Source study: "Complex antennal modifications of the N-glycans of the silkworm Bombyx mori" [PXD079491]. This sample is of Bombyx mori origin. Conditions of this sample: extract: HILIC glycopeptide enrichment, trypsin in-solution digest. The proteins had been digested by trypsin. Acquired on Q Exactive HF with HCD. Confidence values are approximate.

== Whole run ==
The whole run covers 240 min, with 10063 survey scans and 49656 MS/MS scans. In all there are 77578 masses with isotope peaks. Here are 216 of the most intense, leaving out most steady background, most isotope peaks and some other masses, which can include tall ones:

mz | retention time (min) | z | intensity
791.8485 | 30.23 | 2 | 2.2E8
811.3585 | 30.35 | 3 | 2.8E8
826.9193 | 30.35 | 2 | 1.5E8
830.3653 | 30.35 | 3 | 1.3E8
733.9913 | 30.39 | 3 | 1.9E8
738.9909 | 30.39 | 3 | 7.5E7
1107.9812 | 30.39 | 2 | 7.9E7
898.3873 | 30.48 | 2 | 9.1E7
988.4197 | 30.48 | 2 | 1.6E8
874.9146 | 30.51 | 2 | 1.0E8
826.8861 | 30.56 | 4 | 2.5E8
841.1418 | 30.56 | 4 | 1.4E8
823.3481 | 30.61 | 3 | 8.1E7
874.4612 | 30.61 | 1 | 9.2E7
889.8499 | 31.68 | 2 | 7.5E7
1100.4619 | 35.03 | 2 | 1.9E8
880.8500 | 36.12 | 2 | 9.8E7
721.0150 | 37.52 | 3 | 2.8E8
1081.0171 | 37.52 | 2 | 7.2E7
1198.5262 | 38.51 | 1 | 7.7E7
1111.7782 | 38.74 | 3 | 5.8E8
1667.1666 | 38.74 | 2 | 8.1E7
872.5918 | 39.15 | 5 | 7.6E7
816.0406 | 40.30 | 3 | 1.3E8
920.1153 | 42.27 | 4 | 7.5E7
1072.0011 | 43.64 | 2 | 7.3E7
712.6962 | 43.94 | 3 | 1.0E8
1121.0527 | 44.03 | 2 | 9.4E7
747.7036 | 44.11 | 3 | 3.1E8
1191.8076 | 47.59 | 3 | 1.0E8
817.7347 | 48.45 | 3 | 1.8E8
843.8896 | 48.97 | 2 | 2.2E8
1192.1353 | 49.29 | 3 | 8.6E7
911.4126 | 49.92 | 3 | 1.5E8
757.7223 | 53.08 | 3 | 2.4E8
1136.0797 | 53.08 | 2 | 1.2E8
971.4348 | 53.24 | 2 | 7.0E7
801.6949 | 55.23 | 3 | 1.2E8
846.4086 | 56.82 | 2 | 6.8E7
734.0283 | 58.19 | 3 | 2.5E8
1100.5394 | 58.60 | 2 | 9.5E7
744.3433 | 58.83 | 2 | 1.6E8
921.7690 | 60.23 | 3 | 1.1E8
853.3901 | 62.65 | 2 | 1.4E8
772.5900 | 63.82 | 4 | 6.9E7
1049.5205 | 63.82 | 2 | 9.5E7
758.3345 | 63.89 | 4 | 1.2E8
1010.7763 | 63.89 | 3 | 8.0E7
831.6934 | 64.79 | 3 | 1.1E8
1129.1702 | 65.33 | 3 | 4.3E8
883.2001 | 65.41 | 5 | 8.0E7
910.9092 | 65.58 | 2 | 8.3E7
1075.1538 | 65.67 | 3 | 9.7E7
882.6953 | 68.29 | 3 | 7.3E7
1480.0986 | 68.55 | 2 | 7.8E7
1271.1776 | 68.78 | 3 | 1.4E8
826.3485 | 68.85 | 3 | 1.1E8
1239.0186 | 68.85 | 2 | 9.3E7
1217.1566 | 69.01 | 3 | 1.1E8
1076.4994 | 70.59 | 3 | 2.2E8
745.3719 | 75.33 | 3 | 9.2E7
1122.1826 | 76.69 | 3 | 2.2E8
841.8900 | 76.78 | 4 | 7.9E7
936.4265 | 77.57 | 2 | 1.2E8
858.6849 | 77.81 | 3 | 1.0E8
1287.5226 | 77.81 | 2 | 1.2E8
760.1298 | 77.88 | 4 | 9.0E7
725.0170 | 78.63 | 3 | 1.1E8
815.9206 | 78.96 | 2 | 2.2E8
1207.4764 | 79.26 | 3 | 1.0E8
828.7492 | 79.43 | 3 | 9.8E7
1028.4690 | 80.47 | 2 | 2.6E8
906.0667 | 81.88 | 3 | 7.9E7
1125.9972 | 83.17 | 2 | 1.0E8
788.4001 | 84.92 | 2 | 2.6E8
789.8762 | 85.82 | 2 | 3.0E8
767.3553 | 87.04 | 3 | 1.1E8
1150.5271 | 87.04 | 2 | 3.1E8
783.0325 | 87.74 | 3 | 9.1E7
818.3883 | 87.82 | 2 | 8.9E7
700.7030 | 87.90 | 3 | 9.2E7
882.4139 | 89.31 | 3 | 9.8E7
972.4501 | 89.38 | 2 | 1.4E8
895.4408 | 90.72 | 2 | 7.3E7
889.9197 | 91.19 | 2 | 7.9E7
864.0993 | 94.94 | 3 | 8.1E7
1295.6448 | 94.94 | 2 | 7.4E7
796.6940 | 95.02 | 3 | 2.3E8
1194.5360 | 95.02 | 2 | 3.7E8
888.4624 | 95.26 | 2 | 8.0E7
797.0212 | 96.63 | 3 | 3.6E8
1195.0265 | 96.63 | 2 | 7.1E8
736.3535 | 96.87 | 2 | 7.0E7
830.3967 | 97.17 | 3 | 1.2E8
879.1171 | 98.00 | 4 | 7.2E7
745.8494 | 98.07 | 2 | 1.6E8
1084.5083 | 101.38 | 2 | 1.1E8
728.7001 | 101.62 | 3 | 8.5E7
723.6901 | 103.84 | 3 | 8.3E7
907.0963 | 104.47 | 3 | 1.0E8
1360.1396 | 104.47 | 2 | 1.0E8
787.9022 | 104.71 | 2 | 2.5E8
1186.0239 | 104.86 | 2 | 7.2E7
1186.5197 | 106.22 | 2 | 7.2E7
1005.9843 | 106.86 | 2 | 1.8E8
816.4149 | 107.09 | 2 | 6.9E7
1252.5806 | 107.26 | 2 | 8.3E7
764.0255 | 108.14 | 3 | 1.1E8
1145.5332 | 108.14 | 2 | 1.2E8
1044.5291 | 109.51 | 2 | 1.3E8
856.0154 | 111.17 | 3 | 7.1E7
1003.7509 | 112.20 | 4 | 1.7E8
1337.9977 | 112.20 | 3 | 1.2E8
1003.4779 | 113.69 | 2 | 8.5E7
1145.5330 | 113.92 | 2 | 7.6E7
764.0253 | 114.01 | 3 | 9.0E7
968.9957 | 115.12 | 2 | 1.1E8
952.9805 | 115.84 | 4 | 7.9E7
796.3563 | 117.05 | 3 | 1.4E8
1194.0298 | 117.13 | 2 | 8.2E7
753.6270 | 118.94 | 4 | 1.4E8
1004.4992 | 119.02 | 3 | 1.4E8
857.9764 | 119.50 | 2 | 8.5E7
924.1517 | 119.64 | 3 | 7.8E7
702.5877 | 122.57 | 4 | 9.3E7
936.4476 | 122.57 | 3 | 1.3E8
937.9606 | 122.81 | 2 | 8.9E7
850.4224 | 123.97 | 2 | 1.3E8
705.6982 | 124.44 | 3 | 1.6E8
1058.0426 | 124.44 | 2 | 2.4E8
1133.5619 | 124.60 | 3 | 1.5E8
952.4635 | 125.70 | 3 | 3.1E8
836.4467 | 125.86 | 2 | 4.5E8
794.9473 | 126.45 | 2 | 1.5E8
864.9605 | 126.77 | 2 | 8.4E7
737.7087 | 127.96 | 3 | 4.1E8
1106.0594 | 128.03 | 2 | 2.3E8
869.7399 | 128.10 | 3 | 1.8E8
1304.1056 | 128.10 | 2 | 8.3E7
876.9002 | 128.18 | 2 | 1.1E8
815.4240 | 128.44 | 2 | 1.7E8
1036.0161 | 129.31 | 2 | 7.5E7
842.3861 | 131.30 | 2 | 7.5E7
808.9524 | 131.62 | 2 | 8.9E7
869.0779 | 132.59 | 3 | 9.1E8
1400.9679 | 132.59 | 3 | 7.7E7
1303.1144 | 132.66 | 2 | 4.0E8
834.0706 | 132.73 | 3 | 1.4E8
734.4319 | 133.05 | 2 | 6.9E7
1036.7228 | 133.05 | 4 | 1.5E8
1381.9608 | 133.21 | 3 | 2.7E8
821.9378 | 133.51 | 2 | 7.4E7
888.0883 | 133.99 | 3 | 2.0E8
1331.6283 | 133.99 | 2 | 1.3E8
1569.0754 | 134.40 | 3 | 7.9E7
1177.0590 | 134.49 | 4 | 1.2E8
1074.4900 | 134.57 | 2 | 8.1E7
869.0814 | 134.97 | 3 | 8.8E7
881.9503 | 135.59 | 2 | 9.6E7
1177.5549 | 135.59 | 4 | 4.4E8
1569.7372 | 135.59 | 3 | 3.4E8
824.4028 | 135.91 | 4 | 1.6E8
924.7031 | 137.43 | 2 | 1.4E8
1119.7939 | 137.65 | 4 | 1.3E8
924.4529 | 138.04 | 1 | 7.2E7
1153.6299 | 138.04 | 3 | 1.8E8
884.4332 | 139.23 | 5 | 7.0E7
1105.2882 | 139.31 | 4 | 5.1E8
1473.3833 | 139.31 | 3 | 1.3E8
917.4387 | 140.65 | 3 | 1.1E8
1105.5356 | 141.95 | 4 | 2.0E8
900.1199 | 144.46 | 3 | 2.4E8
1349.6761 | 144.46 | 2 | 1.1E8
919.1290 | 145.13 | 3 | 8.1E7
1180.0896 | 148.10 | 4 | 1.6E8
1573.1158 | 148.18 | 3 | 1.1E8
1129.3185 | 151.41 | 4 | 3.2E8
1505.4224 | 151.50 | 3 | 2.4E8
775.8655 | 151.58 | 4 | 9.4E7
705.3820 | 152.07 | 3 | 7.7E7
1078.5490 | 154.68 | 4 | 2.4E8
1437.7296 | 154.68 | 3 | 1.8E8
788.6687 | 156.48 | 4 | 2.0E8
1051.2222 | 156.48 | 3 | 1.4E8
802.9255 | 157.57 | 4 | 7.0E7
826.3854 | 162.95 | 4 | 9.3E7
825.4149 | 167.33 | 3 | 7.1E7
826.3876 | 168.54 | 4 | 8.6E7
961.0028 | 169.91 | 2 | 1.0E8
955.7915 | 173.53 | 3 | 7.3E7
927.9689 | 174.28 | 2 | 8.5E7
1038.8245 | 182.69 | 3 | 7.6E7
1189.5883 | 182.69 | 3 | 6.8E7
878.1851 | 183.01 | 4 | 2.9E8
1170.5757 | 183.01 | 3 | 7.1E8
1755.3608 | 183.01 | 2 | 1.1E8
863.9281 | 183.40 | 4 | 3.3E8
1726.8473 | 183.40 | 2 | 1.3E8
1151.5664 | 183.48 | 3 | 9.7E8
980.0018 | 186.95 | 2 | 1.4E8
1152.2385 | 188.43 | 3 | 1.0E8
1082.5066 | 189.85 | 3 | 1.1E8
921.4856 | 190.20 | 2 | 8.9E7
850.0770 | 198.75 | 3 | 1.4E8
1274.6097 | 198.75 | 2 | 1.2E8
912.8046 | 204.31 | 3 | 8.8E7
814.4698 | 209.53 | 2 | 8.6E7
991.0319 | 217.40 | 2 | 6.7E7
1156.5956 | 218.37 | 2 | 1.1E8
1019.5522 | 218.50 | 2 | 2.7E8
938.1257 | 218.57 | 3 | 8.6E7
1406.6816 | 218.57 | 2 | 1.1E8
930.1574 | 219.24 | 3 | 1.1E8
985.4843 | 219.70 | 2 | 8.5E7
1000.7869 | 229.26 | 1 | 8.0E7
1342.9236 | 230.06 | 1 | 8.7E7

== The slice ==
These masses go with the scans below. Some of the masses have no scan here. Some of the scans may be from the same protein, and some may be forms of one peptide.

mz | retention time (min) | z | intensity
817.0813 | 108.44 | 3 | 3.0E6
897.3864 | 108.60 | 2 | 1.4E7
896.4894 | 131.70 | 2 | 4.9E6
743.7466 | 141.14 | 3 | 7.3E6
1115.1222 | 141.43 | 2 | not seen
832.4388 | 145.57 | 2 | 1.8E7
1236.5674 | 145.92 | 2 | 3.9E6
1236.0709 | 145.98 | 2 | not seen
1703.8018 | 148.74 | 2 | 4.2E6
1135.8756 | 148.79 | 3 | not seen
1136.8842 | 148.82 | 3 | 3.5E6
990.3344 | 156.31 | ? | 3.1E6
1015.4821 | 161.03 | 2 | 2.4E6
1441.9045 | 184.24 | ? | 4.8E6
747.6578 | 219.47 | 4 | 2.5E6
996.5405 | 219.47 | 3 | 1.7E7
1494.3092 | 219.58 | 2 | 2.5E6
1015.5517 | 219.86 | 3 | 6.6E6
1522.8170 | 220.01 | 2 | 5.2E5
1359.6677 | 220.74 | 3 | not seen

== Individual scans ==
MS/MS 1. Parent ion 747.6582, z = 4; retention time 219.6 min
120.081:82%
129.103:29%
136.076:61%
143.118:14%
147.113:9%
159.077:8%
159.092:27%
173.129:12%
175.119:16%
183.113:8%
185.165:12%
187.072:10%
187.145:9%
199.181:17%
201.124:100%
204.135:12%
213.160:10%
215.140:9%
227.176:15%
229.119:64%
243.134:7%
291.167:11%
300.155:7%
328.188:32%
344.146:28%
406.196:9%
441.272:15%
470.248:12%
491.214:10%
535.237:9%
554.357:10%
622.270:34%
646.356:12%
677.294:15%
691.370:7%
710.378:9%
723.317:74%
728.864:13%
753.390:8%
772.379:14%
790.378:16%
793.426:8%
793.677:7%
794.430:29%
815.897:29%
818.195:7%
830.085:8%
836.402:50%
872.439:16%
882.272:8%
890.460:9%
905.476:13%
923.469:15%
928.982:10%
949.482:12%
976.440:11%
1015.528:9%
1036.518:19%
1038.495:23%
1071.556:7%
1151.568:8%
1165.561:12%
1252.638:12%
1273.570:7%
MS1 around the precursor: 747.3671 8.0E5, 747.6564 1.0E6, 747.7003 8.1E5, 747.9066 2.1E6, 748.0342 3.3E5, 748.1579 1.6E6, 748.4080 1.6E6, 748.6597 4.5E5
Labelled peaks: 175.119 [y(1) +R], 470.248 [y(4) +HAS], 794.430 [y(7) +PQV], 923.469 [y(8) +E], 1038.495 [y(9) +D], 1252.638 [y(11) +TL], 728.864 [y(13)++ +GF], 772.379 [y(14)++ +S], 815.897 [y(15)++ +S], 872.439 [y(16)++ +L], 928.982 [y(17)++ +L], 229.119 [b(2) +DL], 328.188 [b(3) +V], 441.272 [b(4) +I], 554.357 [b(5) +L], 201.124 [a(2)], 159.077 [internal AS], 185.165 [internal LV-CO], 187.145 [internal TL-CO], 199.181 [internal IL-CO], 213.160 [internal LV], 215.140 [internal TL], 227.176 [internal IL], 406.196 [internal LYE], 120.081 [imm(F)], 136.076 [imm(Y)]
Plausible peptides:
1. DLVILLYETALLSSGFTLDEPQVHASR: very strong, 99%

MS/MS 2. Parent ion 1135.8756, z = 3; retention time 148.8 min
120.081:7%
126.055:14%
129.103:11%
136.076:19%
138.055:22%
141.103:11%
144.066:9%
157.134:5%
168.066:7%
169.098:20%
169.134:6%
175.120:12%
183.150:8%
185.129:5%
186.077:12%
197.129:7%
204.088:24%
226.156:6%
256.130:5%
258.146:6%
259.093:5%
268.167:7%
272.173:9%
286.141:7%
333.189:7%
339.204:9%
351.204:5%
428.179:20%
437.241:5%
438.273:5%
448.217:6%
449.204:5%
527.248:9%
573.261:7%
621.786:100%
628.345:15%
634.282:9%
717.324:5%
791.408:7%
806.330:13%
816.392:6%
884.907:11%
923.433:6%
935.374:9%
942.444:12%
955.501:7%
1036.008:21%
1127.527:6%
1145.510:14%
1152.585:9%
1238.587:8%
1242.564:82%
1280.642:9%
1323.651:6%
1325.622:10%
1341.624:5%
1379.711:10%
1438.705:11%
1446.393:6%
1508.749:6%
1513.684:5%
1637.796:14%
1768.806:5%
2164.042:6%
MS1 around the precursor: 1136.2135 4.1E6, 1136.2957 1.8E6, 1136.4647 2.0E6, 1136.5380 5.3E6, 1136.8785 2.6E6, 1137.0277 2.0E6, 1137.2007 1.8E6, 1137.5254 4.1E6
Labelled peaks: 175.120 [y(1) +R], 333.189 [y(3) +AS], 448.217 [y(4) +D], 634.282 [y(6) +AD], 806.330 [y(8) +GD], 935.374 [y(9) +E], 1145.510 [y(11) +PL], 573.261 [y(11)++], 1242.564 [y(12) +P], 621.786 [y(12)++], 1341.624 [y(13) +V], 1513.684 [y(15) +GD], 1768.806 [y(18) +PAS], 884.907 [y(18)++], 942.444 [b(9)], 1152.585 [b(11) +PI], 1280.642 [b(12) +Q], 1379.711 [b(13) +V], 1508.749 [b(14) +E], 1637.796 [b(15) +E], 2164.042 [b(21)], 141.103 [internal PA-CO], 169.098 [internal PA], 169.134 [internal VP-CO], 197.129 [internal VP], 256.130 [internal PAS], 259.093 [internal EE], 286.141 [internal GID], 339.204 [internal PIQ], 428.179 [internal PASGD], 437.241 [internal PPLE], 438.273 [internal PIQV], 527.248 [internal PASGDV]
Plausible peptides:
1. LGLGIDEDEPIQVEEPASGDVPPLEGDADDASR: very strong, 99%

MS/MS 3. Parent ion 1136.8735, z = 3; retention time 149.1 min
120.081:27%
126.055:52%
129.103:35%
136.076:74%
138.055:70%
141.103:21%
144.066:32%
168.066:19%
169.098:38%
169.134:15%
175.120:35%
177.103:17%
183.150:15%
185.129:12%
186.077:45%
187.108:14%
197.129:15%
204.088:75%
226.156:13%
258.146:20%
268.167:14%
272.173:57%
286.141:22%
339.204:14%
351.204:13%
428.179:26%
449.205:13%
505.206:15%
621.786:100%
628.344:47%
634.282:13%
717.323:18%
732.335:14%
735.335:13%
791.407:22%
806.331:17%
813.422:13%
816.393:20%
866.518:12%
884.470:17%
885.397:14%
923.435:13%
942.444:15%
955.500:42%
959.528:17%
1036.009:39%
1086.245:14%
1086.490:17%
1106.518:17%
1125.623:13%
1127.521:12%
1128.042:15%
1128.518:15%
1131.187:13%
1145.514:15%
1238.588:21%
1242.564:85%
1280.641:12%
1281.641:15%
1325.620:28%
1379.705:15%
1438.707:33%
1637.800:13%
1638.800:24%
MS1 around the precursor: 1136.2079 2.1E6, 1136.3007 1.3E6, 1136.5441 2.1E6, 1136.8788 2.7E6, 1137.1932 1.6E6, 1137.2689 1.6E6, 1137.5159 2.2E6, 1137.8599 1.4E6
Labelled peaks: 175.120 [y(1) +R], 634.282 [y(6)], 806.331 [y(8) +GD], 1145.514 [y(11) +PLE], 1242.564 [y(12) +P], 621.786 [y(12)++], 1127.521 [y(22)++], 942.444 [b(9)], 1280.641 [b(12) +PIQ], 1379.705 [b(13) +V], 1637.800 [b(15) +EE], 286.141 [internal GID], 339.204 [internal PIQ], 428.179 [internal PASGD], 1281.641 [b(12) 13C], 1638.800 [b(15) 13C]
Plausible peptides:
1. LGLGIDEDEPIQVEEPASGDVPPLEGDADDASR at M+3: strong, 90%

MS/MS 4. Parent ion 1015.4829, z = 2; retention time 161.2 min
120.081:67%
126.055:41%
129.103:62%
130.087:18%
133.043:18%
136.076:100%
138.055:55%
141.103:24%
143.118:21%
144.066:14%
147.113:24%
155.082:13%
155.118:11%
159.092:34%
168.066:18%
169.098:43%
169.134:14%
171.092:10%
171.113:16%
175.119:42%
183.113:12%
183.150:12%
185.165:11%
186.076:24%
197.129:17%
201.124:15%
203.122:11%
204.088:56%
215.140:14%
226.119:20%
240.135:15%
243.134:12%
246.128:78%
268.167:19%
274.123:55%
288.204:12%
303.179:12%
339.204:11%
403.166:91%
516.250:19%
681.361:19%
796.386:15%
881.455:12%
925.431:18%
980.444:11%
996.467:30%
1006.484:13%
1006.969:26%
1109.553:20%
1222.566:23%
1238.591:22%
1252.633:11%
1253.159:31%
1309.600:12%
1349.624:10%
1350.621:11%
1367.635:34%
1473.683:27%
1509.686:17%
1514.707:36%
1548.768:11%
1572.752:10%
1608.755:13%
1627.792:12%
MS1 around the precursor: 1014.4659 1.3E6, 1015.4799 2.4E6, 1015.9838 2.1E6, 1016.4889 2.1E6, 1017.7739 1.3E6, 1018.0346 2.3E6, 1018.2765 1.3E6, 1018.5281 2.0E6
Labelled peaks: 147.113 [y(1) +K], 681.361 [y(5)], 796.386 [y(6) +D], 925.431 [y(7) +E], 996.467 [y(8) +A], 1109.553 [y(9) +L], 1238.591 [y(10) +E], 1367.635 [y(11) +E], 1514.707 [y(12) +F], 1627.792 [y(13) +L], 274.123 [b(2) +C(+57.02)L], 403.166 [b(3) +E], 516.250 [b(4) +L], 129.103 [y(1)-H2O], 130.087 [y(1)-NH3], 1349.624 [y(11)-H2O], 1350.621 [y(11)-NH3], 133.043 [a(1)], 246.128 [a(2)], 1006.969 [precursor-NH3++], 215.140 [internal LE-CO], 243.134 [internal LE], 120.081 [imm(F)], 136.076 [imm(Y)]
Plausible peptides:
1. C(+57.02)LELFEELAEDKENYK: very strong, 99%

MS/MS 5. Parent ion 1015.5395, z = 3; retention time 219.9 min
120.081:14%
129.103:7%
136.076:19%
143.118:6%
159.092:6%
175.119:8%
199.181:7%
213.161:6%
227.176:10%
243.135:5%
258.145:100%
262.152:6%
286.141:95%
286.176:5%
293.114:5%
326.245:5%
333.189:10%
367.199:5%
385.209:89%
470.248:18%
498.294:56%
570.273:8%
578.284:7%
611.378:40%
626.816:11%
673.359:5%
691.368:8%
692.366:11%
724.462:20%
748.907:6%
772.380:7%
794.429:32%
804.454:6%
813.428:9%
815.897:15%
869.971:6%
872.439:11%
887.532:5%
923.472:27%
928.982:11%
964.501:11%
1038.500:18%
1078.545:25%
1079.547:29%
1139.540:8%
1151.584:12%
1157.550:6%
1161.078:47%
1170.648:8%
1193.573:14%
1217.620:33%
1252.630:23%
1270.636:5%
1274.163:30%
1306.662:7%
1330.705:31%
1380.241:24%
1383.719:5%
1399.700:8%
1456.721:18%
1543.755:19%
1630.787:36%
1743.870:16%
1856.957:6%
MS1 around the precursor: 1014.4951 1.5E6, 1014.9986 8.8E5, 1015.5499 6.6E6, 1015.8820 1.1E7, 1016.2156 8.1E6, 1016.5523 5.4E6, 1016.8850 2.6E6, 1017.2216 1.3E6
Compared with scan 1, this peptide measures about 56.99 Da heavier. Shared peaks include scan 1's y(7), y(8), y(9), y(11), y(14)++, y(15)++, y(16)++ and y(17)++.
Labelled peaks: 175.119 [y(1) +R], 262.152 [y(2) +S], 333.189 [y(3) +A], 470.248 [y(4) +H], 794.429 [y(7) +PQV], 923.472 [y(8) +E], 1038.500 [y(9) +D], 1151.584 [y(10) +L], 1252.630 [y(11) +T], 626.816 [y(11)++], 1399.700 [y(12) +F], 1456.721 [y(13) +G], 1543.755 [y(14) +S], 772.380 [y(14)++], 1630.787 [y(15) +S], 815.897 [y(15)++], 1743.870 [y(16) +L], 872.439 [y(16)++], 1856.957 [y(17) +L], 928.982 [y(17)++], 964.501 [y(18)++ +A], 1079.547 [y(20)++ +ET], 1161.078 [y(21)++ +Y], 1217.620 [y(22)++ +L], 1274.163 [y(23)++ +L], 1330.705 [y(24)++ +I], 1380.241 [y(25)++ +V], 286.141 [b(2) +(+57.02)-DL], 385.209 [b(3) +V], 498.294 [b(4) +I], 611.378 [b(5) +L], 724.462 [b(6) +L], 887.532 [b(7) +Y], 367.199 [b(3)-H2O], 1170.648 [b(10)-H2O], 1383.719 [b(25)-NH3++], 258.145 [a(2)], 199.181 [internal IL-CO], 213.161 [internal LV], 227.176 [internal IL], 286.176 [internal TAL], 293.114 [internal YE], 326.245 [internal LVI], 120.081 [imm(F)], 136.076 [imm(Y)]
Plausible peptides:
1. (+57.02)-DLVILLYETALLSSGFTLDEPQVHASR: moderate, 70%
2. something else: very weak, 30%

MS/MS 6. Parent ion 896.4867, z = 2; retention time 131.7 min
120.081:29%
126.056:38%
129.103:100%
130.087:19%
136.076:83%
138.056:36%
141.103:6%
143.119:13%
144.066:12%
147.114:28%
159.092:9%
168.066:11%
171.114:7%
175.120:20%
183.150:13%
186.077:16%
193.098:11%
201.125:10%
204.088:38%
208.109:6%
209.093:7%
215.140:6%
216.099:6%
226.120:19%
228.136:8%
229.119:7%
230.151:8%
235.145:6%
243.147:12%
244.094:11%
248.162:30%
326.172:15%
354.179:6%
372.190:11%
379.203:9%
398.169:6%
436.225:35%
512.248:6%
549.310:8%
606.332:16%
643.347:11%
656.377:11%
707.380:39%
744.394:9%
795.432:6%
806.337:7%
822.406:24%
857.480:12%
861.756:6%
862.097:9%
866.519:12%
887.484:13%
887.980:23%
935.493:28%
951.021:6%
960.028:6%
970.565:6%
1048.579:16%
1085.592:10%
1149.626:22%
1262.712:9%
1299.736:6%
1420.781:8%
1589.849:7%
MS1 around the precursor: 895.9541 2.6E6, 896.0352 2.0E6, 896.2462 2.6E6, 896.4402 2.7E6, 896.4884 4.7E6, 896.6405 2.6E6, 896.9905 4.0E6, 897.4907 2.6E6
Labelled peaks: 147.114 [y(1) +K], 248.162 [y(2) +T], 379.203 [y(3) +M], 436.225 [y(4) +G], 549.310 [y(5) +I], 606.332 [y(6) +G], 707.380 [y(7) +T], 822.406 [y(8) +D], 935.493 [y(9) +I], 1048.579 [y(10) +I], 1149.626 [y(11) +T], 1262.712 [y(12) +L], 1420.781 [y(14) +GT], 243.147 [b(2) +KN], 372.190 [b(3) +E], 643.347 [b(6) +GTL], 744.394 [b(7) +T], 857.480 [b(8) +I], 970.565 [b(9) +I], 1085.592 [b(10) +D], 129.103 [y(1)-H2O], 130.087 [y(1)-NH3], 230.151 [y(2)-H2O], 226.120 [b(2)-NH3], 354.179 [b(3)-H2O], 512.248 [b(5)-H2O], 887.484 [precursor-H2O++], 887.980 [precursor-NH3++], 143.119 [internal GI-CO], 171.114 [internal GI], 201.125 [internal ID-CO], 215.140 [internal TL], 216.099 [internal NE-CO], 228.136 [internal GIG], 229.119 [internal ID], 244.094 [internal NE]
Plausible peptides:
1. KNEGTLTIIDTGIGMTK: very strong, 99%

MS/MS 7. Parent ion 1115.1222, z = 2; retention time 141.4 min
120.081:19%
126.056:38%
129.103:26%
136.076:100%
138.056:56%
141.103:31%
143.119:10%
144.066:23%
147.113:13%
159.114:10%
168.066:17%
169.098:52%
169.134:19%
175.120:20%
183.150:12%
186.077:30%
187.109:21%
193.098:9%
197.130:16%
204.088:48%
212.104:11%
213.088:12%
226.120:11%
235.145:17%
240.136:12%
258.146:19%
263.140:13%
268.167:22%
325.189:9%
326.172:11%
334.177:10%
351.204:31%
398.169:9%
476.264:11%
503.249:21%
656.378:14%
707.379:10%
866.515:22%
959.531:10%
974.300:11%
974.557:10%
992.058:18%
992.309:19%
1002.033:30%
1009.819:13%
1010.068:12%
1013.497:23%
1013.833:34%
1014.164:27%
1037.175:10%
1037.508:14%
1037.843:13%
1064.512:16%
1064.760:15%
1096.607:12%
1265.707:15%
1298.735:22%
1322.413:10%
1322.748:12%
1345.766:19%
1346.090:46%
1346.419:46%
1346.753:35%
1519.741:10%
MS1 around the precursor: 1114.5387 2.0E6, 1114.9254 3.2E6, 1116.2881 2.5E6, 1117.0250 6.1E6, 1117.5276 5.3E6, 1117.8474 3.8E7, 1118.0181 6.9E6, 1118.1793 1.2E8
Labelled peaks: 147.113 [y(1) +K], 707.379 [y(7)], 1002.033 [y(19)++], 129.103 [y(1)-H2O]
Plausible peptides:
1. IIPNKNEGTLTIIDTGIGMTK: weak, 60%
2. something else: weak, 40%

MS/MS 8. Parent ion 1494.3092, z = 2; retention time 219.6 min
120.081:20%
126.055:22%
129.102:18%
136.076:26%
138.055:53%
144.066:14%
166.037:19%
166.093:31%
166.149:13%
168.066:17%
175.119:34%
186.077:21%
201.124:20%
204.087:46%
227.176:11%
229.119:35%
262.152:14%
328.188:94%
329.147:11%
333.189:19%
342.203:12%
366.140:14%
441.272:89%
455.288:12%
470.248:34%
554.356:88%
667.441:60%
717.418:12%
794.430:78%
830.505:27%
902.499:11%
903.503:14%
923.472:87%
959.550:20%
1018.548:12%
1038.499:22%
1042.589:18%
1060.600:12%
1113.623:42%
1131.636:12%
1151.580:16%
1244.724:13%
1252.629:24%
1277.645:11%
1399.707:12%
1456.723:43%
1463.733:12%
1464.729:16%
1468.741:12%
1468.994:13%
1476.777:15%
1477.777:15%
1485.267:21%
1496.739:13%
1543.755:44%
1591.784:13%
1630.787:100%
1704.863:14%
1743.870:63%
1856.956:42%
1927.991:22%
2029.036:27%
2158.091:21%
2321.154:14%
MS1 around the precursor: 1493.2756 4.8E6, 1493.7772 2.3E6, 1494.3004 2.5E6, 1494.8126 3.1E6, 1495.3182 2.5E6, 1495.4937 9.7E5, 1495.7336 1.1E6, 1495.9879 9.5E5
The same neutral mass as scan 1, in a different charge state and at about the same time. Shared peaks include scan 1's b(4), b(5), y(1), y(4), y(7), y(8), y(9) and y(11).
Labelled peaks: 175.119 [y(1) +R], 262.152 [y(2) +S], 333.189 [y(3) +A], 470.248 [y(4) +H], 794.430 [y(7) +PQV], 923.472 [y(8) +E], 1038.499 [y(9) +D], 1151.580 [y(10) +L], 1252.629 [y(11) +T], 1399.707 [y(12) +F], 1456.723 [y(13) +G], 1543.755 [y(14) +S], 1630.787 [y(15) +S], 1743.870 [y(16) +L], 1856.956 [y(17) +L], 1927.991 [y(18) +A], 2029.036 [y(19) +T], 2158.091 [y(20) +E], 2321.154 [y(21) +Y], 229.119 [b(2) +DL], 328.188 [b(3) +V], 441.272 [b(4) +I], 554.356 [b(5) +L], 667.441 [b(6) +L], 830.505 [b(7) +Y], 959.550 [b(8) +E], 1060.600 [b(9) +T], 1131.636 [b(10) +A], 1244.724 [b(11) +L], 1042.589 [b(9)-H2O], 1113.623 [b(10)-H2O], 201.124 [a(2)], 227.176 [internal IL], 120.081 [imm(F)], 136.076 [imm(Y)]
Plausible peptides:
1. DLVILLYETALLSSGFTLDEPQVHASR: very strong, 99%

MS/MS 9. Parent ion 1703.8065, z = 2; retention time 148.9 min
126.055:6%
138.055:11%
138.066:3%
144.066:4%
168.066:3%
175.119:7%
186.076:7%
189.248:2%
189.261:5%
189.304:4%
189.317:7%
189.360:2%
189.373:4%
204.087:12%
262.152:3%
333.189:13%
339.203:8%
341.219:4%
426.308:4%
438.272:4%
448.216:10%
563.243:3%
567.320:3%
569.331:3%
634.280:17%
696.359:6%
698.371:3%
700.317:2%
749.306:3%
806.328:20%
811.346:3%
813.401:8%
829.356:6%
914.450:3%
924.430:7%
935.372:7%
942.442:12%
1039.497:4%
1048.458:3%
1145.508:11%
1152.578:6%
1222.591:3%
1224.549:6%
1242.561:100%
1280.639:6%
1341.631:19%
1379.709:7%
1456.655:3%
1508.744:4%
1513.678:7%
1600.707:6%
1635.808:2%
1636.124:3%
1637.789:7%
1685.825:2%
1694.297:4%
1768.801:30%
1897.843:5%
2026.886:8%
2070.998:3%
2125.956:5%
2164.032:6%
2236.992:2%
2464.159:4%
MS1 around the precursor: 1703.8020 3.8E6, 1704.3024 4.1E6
Labelled peaks: 175.119 [y(1) +R], 262.152 [y(2) +S], 333.189 [y(3) +A], 448.216 [y(4) +D], 563.243 [y(5) +D], 634.280 [y(6) +A], 749.306 [y(7) +D], 806.328 [y(8) +G], 935.372 [y(9) +E], 1048.458 [y(10) +L], 1145.508 [y(11) +P], 1242.561 [y(12) +P], 1341.631 [y(13) +V], 1456.655 [y(14) +D], 1513.678 [y(15) +G], 1600.707 [y(16) +S], 1768.801 [y(18) +PA], 1897.843 [y(19) +E], 2026.886 [y(20) +E], 2125.956 [y(21) +V], 2464.159 [y(24) +PIQ], 341.219 [b(4)], 569.331 [b(6) +ID], 698.371 [b(7) +E], 813.401 [b(8) +D], 942.442 [b(9) +E], 1039.497 [b(10) +P], 1152.578 [b(11) +I], 1280.639 [b(12) +Q], 1379.709 [b(13) +V], 1508.744 [b(14) +E], 1637.789 [b(15) +E], 2164.032 [b(21)], 1224.549 [y(12)-H2O], 2236.992 [y(22)-NH3], 924.430 [b(9)-H2O], 914.450 [a(9)], 1694.297 [precursor-H2O++], 339.203 [internal PIQ], 438.272 [internal PIQV], 696.359 [internal PIQVEE]
Plausible peptides:
1. LGLGIDEDEPIQVEEPASGDVPPLEGDADDASR at M+1: very strong, 99%

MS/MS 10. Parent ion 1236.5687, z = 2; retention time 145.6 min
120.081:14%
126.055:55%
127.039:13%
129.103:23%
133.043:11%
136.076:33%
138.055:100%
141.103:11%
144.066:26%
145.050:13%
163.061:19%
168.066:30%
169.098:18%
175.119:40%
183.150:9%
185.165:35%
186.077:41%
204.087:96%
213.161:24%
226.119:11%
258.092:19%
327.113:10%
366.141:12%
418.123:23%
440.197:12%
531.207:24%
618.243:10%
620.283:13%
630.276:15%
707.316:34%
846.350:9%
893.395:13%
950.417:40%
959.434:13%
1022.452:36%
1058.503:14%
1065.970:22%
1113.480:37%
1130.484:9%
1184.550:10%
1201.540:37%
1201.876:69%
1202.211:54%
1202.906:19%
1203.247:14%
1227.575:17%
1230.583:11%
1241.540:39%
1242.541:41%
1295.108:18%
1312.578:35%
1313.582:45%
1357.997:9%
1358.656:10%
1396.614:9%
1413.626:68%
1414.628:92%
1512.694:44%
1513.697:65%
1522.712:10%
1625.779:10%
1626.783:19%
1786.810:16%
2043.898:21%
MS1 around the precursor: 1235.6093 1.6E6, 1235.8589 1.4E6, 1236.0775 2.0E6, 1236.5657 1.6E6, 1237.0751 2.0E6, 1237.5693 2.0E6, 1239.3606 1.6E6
Labelled peaks: 175.119 [y(1) +R], 620.283 [y(5)], 707.316 [y(6) +S], 893.395 [y(7) +W], 950.417 [y(8) +G], 1113.480 [y(9) +Y], 1241.540 [y(10) +Q], 1312.578 [y(11) +A], 1413.626 [y(12) +T], 1512.694 [y(13) +V], 1625.779 [y(14) +I], 213.161 [b(2) +LV], 846.350 [b(7)], 959.434 [b(8) +I], 1058.503 [b(9) +V], 1230.583 [b(11) +TA], 1358.656 [b(12) +Q], 185.165 [a(2)], 418.123 [internal PC(+57.02)C(+57.02)], 531.207 [internal PC(+57.02)C(+57.02)I], 630.276 [internal PC(+57.02)C(+57.02)IV], 133.043 [imm(C(cam))], 136.076 [imm(Y)], 1242.541 [y(10) 13C], 1313.582 [y(11) 13C], 1414.628 [y(12) 13C], 1513.697 [y(13) 13C], 1626.783 [y(14) 13C]
Plausible peptides:
1. LVESPC(+57.02)C(+57.02)IVTAQYGWSANMER at M+1: moderate, 70%
2. LVESPC(+57.02)C(+57.02)IVTAQ(+0.98)YGWSANMER: very weak, 15%
3. something else: very weak, 15%
The 1 Da shift has two readings: isotope or deamidation.

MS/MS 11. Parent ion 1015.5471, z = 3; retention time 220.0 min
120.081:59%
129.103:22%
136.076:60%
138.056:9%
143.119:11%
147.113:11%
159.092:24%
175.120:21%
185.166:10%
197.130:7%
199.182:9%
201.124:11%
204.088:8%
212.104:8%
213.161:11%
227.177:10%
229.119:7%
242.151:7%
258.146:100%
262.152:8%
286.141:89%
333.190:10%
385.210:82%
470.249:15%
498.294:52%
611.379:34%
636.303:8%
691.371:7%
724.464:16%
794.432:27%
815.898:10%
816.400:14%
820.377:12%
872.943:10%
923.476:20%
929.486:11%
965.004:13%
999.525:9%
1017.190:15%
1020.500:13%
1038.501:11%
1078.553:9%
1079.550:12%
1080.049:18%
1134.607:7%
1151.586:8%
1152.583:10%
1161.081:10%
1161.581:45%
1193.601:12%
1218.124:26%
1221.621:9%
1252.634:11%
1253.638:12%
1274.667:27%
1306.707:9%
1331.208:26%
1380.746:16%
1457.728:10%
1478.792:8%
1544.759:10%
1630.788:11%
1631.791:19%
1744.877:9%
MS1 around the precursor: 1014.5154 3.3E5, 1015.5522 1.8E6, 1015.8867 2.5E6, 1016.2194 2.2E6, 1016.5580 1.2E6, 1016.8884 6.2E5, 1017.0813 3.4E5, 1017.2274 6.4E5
Compared with scan 8, this peptide measures about 57.02 Da heavier. The peaks in common include that scan's y(3), y(4), y(7), y(8), y(9), y(10), y(11) and y(15). Shifted by that mass: scan 8's b(2) to 286.141, b(3) to 385.210, b(4) to 498.294, b(5) to 611.379, b(6) to 724.464.
Labelled peaks: 175.120 [y(1) +R], 262.152 [y(2) +S], 333.190 [y(3) +A], 470.249 [y(4) +H], 794.432 [y(7) +PQV], 923.476 [y(8) +E], 1038.501 [y(9) +D], 1151.586 [y(10) +L], 1252.634 [y(11) +T], 1630.788 [y(15)], 815.898 [y(15)++], 1079.550 [y(20)++], 1161.081 [y(21)++ +Y], 286.141 [b(2) +(+57.02)-DL], 385.210 [b(3) +V], 498.294 [b(4) +I], 611.379 [b(5) +L], 724.464 [b(6) +L], 1020.500 [y(9)-H2O], 258.146 [a(2)], 185.166 [internal LV-CO], 199.182 [internal IL-CO], 201.124 [internal LS], 213.161 [internal LV], 227.177 [internal IL], 229.119 [internal LD], 120.081 [imm(F)], 136.076 [imm(Y)], 816.400 [y(15)++ 13C], 1080.049 [y(20)++ 13C], 1152.583 [y(10) 13C], 1253.638 [y(11) 13C], 1631.791 [y(15) 13C]
Plausible peptides:
1. (+57.02)-DLVILLYETALLSSGFTLDEPQVHASR: moderate, 70%
2. something else: very weak, 30%

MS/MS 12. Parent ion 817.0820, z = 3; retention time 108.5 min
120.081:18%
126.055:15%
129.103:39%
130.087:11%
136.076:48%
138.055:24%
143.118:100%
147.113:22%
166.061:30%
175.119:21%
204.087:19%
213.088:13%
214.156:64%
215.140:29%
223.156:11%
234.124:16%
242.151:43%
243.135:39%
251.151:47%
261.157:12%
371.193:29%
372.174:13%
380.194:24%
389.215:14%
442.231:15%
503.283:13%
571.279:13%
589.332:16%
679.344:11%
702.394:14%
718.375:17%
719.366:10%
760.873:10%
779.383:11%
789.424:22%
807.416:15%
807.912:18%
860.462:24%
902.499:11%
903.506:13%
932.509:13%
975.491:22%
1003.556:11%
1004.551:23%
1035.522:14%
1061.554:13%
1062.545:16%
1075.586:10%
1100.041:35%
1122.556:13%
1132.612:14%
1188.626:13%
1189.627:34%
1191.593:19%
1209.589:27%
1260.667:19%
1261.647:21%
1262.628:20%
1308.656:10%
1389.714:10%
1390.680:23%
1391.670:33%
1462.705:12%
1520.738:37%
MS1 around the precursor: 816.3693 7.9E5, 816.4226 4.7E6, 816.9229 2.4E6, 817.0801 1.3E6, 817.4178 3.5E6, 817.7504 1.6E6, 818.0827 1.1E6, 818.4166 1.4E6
Labelled peaks: 175.119 [y(1) +R], 702.394 [y(7)], 789.424 [y(8) +S], 860.462 [y(9) +A], 975.491 [y(10) +D], 1122.556 [y(11) +F], 1209.589 [y(12) +S], 1308.656 [y(13) +V], 1520.738 [y(15) +PD], 760.873 [y(15)++], 1035.522 [y(20)++], 1100.041 [y(21)++ +E], 779.383 [y(22)+++ +H], 251.151 [b(2) +IH], 380.194 [b(3) +E], 223.156 [a(2)], 120.081 [imm(F)]
Plausible peptides:
1. IHEILEGHPDVSFDASGAQATVR: very strong, 99%

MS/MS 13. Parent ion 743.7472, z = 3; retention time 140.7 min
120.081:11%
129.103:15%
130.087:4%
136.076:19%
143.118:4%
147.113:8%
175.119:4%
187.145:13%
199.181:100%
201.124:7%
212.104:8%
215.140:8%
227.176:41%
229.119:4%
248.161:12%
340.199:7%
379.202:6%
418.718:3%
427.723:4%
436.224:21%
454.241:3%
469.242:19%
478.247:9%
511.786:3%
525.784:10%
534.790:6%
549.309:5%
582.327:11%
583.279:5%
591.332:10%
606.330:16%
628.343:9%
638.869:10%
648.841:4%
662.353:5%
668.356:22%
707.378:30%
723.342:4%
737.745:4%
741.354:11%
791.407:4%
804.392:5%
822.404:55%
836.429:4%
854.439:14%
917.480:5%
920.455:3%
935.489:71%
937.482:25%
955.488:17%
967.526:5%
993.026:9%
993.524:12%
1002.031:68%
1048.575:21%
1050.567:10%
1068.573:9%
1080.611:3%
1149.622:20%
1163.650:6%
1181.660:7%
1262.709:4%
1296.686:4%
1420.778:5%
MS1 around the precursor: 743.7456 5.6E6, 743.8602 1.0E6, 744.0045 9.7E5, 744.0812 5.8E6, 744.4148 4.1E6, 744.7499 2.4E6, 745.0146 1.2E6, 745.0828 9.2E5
Against scan 6, the neutral mass is about 437.26 Da heavier. The peaks in common include scan 6's y(6), y(7), y(8), y(9), y(10), y(11), y(12) and y(14). Shifted by that mass: scan 6's b(6) to 1080.611 (b(10) here), b(7) to 1181.660 (b(11) here).
Labelled peaks: 147.113 [y(1) +K], 248.161 [y(2) +T], 379.202 [y(3) +M], 436.224 [y(4) +G], 549.309 [y(5) +I], 606.330 [y(6) +G], 707.378 [y(7) +T], 822.404 [y(8) +D], 935.489 [y(9) +I], 1048.575 [y(10) +I], 1149.622 [y(11) +T], 1262.709 [y(12) +L], 1420.778 [y(14) +GT], 1002.031 [y(19)++], 668.356 [y(19)+++], 227.176 [b(2) +II], 967.526 [b(9)], 1080.611 [b(10) +L], 1181.660 [b(11) +T], 591.332 [b(11)++], 129.103 [y(1)-H2O], 130.087 [y(1)-NH3], 804.392 [y(8)-H2O], 917.480 [y(9)-H2O], 993.026 [y(19)-H2O++], 993.524 [y(19)-NH3++], 1163.650 [b(11)-H2O], 582.327 [b(11)-H2O++], 638.869 [b(12)-H2O++], 199.181 [a(2)], 737.745 [precursor-H2O+++], 187.145 [internal TL-CO], 201.124 [internal ID-CO], 212.104 [internal PN], 215.140 [internal TL], 229.119 [internal ID], 340.199 [internal PNK], 454.241 [internal PNKN]
Plausible peptides:
1. IIPNKNEGTLTIIDTGIGMTK: very strong, 99%

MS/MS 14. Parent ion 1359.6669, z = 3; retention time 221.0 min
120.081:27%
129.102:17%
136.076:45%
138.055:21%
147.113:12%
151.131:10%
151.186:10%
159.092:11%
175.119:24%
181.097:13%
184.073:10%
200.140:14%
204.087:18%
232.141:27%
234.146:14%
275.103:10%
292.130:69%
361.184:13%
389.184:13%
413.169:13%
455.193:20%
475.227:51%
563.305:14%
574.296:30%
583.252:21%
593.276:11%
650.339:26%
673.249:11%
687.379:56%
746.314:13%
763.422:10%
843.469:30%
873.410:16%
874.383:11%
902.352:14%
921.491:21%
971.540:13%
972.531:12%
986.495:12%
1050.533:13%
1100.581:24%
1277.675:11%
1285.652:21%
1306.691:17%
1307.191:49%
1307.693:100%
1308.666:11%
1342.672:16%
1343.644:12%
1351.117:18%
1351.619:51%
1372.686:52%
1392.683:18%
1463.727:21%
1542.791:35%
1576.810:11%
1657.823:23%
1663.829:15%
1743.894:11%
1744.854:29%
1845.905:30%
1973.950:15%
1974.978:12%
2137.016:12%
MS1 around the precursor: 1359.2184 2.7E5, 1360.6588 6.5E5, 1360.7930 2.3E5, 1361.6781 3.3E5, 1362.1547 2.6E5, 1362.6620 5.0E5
Labelled peaks: 147.113 [y(1) +K], 873.410 [y(7)], 986.495 [y(8) +I], 413.169 [b(3) +(+57.02)-PEE], 673.249 [b(5) +ME], 902.352 [b(7) +TQ], 129.102 [y(1)-H2O], 120.081 [imm(F)], 136.076 [imm(Y)]
Plausible peptides:
1. (+57.02)-PEEMETQPAEVETFAFQAEIAQLMSLIINTFYSNK: very weak, 30%
2. something else: moderate, 70%

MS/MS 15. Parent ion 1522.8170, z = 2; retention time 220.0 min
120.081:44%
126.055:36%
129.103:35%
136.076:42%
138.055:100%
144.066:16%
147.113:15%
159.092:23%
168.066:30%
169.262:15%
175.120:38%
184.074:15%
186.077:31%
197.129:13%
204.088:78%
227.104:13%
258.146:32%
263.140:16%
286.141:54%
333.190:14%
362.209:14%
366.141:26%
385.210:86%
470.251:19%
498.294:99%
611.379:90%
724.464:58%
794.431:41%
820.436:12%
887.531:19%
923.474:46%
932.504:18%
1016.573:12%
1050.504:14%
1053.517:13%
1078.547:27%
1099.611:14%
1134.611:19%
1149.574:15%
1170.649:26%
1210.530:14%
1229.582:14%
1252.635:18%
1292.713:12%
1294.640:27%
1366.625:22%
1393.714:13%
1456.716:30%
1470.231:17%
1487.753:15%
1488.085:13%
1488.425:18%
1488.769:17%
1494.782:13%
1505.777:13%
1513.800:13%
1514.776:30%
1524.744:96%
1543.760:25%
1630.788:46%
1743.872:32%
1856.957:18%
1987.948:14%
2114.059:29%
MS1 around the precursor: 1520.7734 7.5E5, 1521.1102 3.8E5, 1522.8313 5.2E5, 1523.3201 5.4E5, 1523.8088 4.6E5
Against scan 8, the neutral mass is about 57.02 Da heavier. Shared peaks include scan 8's y(7), y(8), y(11), y(13), y(14), y(15), y(16) and y(17). Shifted by that mass: scan 8's b(2) to 286.141, b(3) to 385.210, b(4) to 498.294, b(5) to 611.379, b(6) to 724.464.
Labelled peaks: 175.120 [y(1) +R], 333.190 [y(3) +AS], 470.251 [y(4) +H], 794.431 [y(7) +PQV], 923.474 [y(8) +E], 1252.635 [y(11) +TLD], 1456.716 [y(13) +GF], 1543.760 [y(14) +S], 1630.788 [y(15) +S], 1743.872 [y(16) +L], 1856.957 [y(17) +L], 286.141 [b(2) +(+57.02)-DL], 385.210 [b(3) +V], 498.294 [b(4) +I], 611.379 [b(5) +L], 724.464 [b(6) +L], 887.531 [b(7) +Y], 1016.573 [b(8) +E], 1099.611 [b(9)-H2O], 1170.649 [b(10)-H2O], 258.146 [a(2)], 1513.800 [precursor-H2O++], 227.104 [internal EP], 362.209 [internal FTL], 120.081 [imm(F)], 136.076 [imm(Y)]
Plausible peptides:
1. (+57.02)-DLVILLYETALLSSGFTLDEPQVHASR: moderate, 70%
2. something else: very weak, 30%

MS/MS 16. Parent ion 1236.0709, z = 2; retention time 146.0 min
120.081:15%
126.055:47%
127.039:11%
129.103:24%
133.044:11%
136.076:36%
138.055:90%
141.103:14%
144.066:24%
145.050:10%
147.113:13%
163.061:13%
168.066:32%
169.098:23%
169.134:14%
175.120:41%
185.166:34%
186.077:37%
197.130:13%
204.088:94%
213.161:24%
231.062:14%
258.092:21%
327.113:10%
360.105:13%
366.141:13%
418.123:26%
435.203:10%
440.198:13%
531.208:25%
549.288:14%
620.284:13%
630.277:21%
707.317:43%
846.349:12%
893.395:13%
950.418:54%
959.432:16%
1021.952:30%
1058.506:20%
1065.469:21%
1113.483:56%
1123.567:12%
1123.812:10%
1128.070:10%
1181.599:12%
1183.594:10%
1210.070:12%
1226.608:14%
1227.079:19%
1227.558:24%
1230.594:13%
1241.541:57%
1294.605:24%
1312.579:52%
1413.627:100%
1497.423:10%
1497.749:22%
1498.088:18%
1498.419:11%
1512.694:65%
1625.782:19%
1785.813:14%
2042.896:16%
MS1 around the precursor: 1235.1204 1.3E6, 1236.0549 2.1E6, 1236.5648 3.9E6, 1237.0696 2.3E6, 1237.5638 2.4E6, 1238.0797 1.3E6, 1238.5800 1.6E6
Labelled peaks: 175.120 [y(1) +R], 435.203 [y(3) +ME], 620.284 [y(5) +AN], 707.317 [y(6) +S], 893.395 [y(7) +W], 950.418 [y(8) +G], 1113.483 [y(9) +Y], 1241.541 [y(10) +Q], 1312.579 [y(11) +A], 1413.627 [y(12) +T], 1512.694 [y(13) +V], 1625.782 [y(14) +I], 1785.813 [y(15) +C(+57.02)], 2042.896 [y(17) +PC(+57.02)], 1021.952 [y(17)++], 1065.469 [y(18)++ +S], 213.161 [b(2) +LV], 846.349 [b(7)], 959.432 [b(8) +I], 1058.506 [b(9) +V], 1230.594 [b(11) +TA], 185.166 [a(2)], 1227.558 [precursor-NH3++], 258.092 [internal PC(+57.02)], 418.123 [internal PC(+57.02)C(+57.02)], 531.208 [internal PC(+57.02)C(+57.02)I], 630.277 [internal PC(+57.02)C(+57.02)IV], 133.044 [imm(C(cam))], 136.076 [imm(Y)]
Plausible peptides:
1. LVESPC(+57.02)C(+57.02)IVTAQYGWSANMER: very strong, 99%

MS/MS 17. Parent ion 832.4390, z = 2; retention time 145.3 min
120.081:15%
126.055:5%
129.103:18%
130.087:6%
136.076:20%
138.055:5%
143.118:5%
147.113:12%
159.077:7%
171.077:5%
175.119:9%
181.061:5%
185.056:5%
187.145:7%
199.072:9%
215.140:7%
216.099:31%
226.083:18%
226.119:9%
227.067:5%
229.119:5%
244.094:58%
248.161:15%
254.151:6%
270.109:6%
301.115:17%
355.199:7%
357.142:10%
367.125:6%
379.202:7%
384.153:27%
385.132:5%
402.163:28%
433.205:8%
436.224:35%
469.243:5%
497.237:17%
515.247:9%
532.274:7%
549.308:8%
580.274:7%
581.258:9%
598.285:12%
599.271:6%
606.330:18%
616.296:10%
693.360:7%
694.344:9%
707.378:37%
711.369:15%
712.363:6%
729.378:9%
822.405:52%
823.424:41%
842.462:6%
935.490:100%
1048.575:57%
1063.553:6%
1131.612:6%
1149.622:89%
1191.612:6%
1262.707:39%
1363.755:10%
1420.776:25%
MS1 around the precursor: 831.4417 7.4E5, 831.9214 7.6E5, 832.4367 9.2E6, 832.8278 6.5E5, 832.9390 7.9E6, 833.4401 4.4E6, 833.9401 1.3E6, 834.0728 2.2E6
Against scan 6, this peptide measures about 128.10 Da lighter. Recurring here: scan 6's y(6), y(7), y(8), y(9), y(10), y(11), y(12) and y(14). Moved by the same mass: scan 6's b(3) to 244.094 (b(2) here), b(6) to 515.247 (b(5) here), b(7) to 616.296 (b(6) here), b(8) to 729.378 (b(7) here), b(9) to 842.462 (b(8) here).
Labelled peaks: 147.113 [y(1) +K], 248.161 [y(2) +T], 379.202 [y(3) +M], 436.224 [y(4) +G], 549.308 [y(5) +I], 606.330 [y(6) +G], 707.378 [y(7) +T], 822.405 [y(8) +D], 935.490 [y(9) +I], 1048.575 [y(10) +I], 1149.622 [y(11) +T], 1262.707 [y(12) +L], 1363.755 [y(13) +T], 1420.776 [y(14) +G], 244.094 [b(2) +NE], 301.115 [b(3) +G], 402.163 [b(4) +T], 515.247 [b(5) +L], 616.296 [b(6) +T], 729.378 [b(7) +I], 842.462 [b(8) +I], 129.103 [y(1)-H2O], 130.087 [y(1)-NH3], 1131.612 [y(11)-H2O], 226.083 [b(2)-H2O], 227.067 [b(2)-NH3], 384.153 [b(4)-H2O], 497.237 [b(5)-H2O], 598.285 [b(6)-H2O], 599.271 [b(6)-NH3], 711.369 [b(7)-H2O], 216.099 [a(2)], 823.424 [precursor-H2O++], 159.077 [internal GT], 187.145 [internal TL-CO], 215.140 [internal TL], 229.119 [internal ID]
Plausible peptides:
1. NEGTLTIIDTGIGMTK: very strong, 99%

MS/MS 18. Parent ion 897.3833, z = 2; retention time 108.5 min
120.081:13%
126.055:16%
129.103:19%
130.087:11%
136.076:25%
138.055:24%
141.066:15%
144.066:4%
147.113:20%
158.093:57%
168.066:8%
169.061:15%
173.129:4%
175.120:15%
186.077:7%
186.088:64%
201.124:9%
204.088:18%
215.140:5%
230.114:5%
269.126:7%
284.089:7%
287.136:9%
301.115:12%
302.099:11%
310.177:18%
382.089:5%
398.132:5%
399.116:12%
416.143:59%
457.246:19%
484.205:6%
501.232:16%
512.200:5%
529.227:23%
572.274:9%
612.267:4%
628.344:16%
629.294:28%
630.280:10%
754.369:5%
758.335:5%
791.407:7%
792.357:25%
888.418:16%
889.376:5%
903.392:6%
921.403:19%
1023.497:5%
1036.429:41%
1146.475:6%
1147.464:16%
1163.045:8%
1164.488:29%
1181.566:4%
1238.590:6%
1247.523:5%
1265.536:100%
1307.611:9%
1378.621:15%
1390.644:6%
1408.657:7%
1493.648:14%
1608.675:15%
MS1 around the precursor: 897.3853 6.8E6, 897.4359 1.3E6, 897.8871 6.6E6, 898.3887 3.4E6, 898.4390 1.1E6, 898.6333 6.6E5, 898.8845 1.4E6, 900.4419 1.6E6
Labelled peaks: 147.113 [y(1) +K], 310.177 [y(2) +Y], 457.246 [y(3) +F], 572.274 [y(4) +D], 629.294 [y(5) +G], 792.357 [y(6) +Y], 921.403 [y(7) +E], 1036.429 [y(8) +D], 1164.488 [y(9) +Q], 1265.536 [y(10) +T], 1378.621 [y(11) +I], 1493.648 [y(12) +D], 1608.675 [y(13) +D], 186.088 [b(2) +NA], 301.115 [b(3) +D], 416.143 [b(4) +D], 529.227 [b(5) +I], 630.280 [b(6) +T], 758.335 [b(7) +Q], 129.103 [y(1)-H2O], 130.087 [y(1)-NH3], 903.392 [y(7)-H2O], 1146.475 [y(9)-H2O], 1247.523 [y(10)-H2O], 169.061 [b(2)-NH3], 284.089 [b(3)-NH3], 398.132 [b(4)-H2O], 399.116 [b(4)-NH3], 512.200 [b(5)-NH3], 612.267 [b(6)-H2O], 1147.464 [b(10)-H2O], 158.093 [a(2)], 501.232 [a(5)], 215.140 [internal IT], 230.114 [internal TQ], 302.099 [internal ADD], 120.081 [imm(F)], 136.076 [imm(Y)]
Plausible peptides:
1. NADDITQDEYGDFYK: very strong, 99%

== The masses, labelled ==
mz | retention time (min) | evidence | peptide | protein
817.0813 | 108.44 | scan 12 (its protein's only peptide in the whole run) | IHEILEGHPDVSFDASGAQATVR | BmSDH-2 (rests on one peptide)
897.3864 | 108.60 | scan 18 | NADDITQDEYGDFYK | Hsp83
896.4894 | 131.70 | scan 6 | KNEGTLTIIDTGIGMTK | Hsp83
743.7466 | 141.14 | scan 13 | IIPNKNEGTLTIIDTGIGMTK | Hsp83
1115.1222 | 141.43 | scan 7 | IIPNKNEGTLTIIDTGIGMTK (uncertain) | Hsp83, if the peptide is right
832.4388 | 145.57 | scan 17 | NEGTLTIIDTGIGMTK | Hsp83
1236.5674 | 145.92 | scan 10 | LVESPC(+57.02)C(+57.02)IVTAQYGWSANMER at M+1 (uncertain) | Hsp83
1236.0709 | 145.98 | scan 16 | LVESPC(+57.02)C(+57.02)IVTAQYGWSANMER | Hsp83
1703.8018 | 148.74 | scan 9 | LGLGIDEDEPIQVEEPASGDVPPLEGDADDASR at M+1 | Hsp83
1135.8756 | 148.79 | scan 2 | LGLGIDEDEPIQVEEPASGDVPPLEGDADDASR | Hsp83
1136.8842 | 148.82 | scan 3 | LGLGIDEDEPIQVEEPASGDVPPLEGDADDASR at M+3 | Hsp83
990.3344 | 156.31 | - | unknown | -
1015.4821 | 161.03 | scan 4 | C(+57.02)LELFEELAEDKENYK | Hsp83
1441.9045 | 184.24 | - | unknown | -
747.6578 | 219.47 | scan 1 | DLVILLYETALLSSGFTLDEPQVHASR | Hsp83
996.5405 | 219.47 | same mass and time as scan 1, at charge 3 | DLVILLYETALLSSGFTLDEPQVHASR | Hsp83
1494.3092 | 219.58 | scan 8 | DLVILLYETALLSSGFTLDEPQVHASR | Hsp83
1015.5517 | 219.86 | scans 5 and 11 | (+57.02)-DLVILLYETALLSSGFTLDEPQVHASR (uncertain) | Hsp83, if the peptide is right
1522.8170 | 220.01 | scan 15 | (+57.02)-DLVILLYETALLSSGFTLDEPQVHASR (uncertain) | Hsp83, if the peptide is right
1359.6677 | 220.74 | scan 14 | (+57.02)-PEEMETQPAEVETFAFQAEIAQLMSLIINTFYSNK (only a guess) | Hsp83, if the peptide is right

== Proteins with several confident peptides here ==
- Scans 1, 2, 3, 4, 6, 8, 9, 10, 13, 16, 17 and 18: 8 peptides of Heat shock protein 83 (Hsp83, Q9BLC5). These scans cover residues 75-95, 285-299, 405-420, 577-597, 646-672 and 679-711 of its 716 residues. Scans 5, 7, 11, 14 and 15 may belong here too.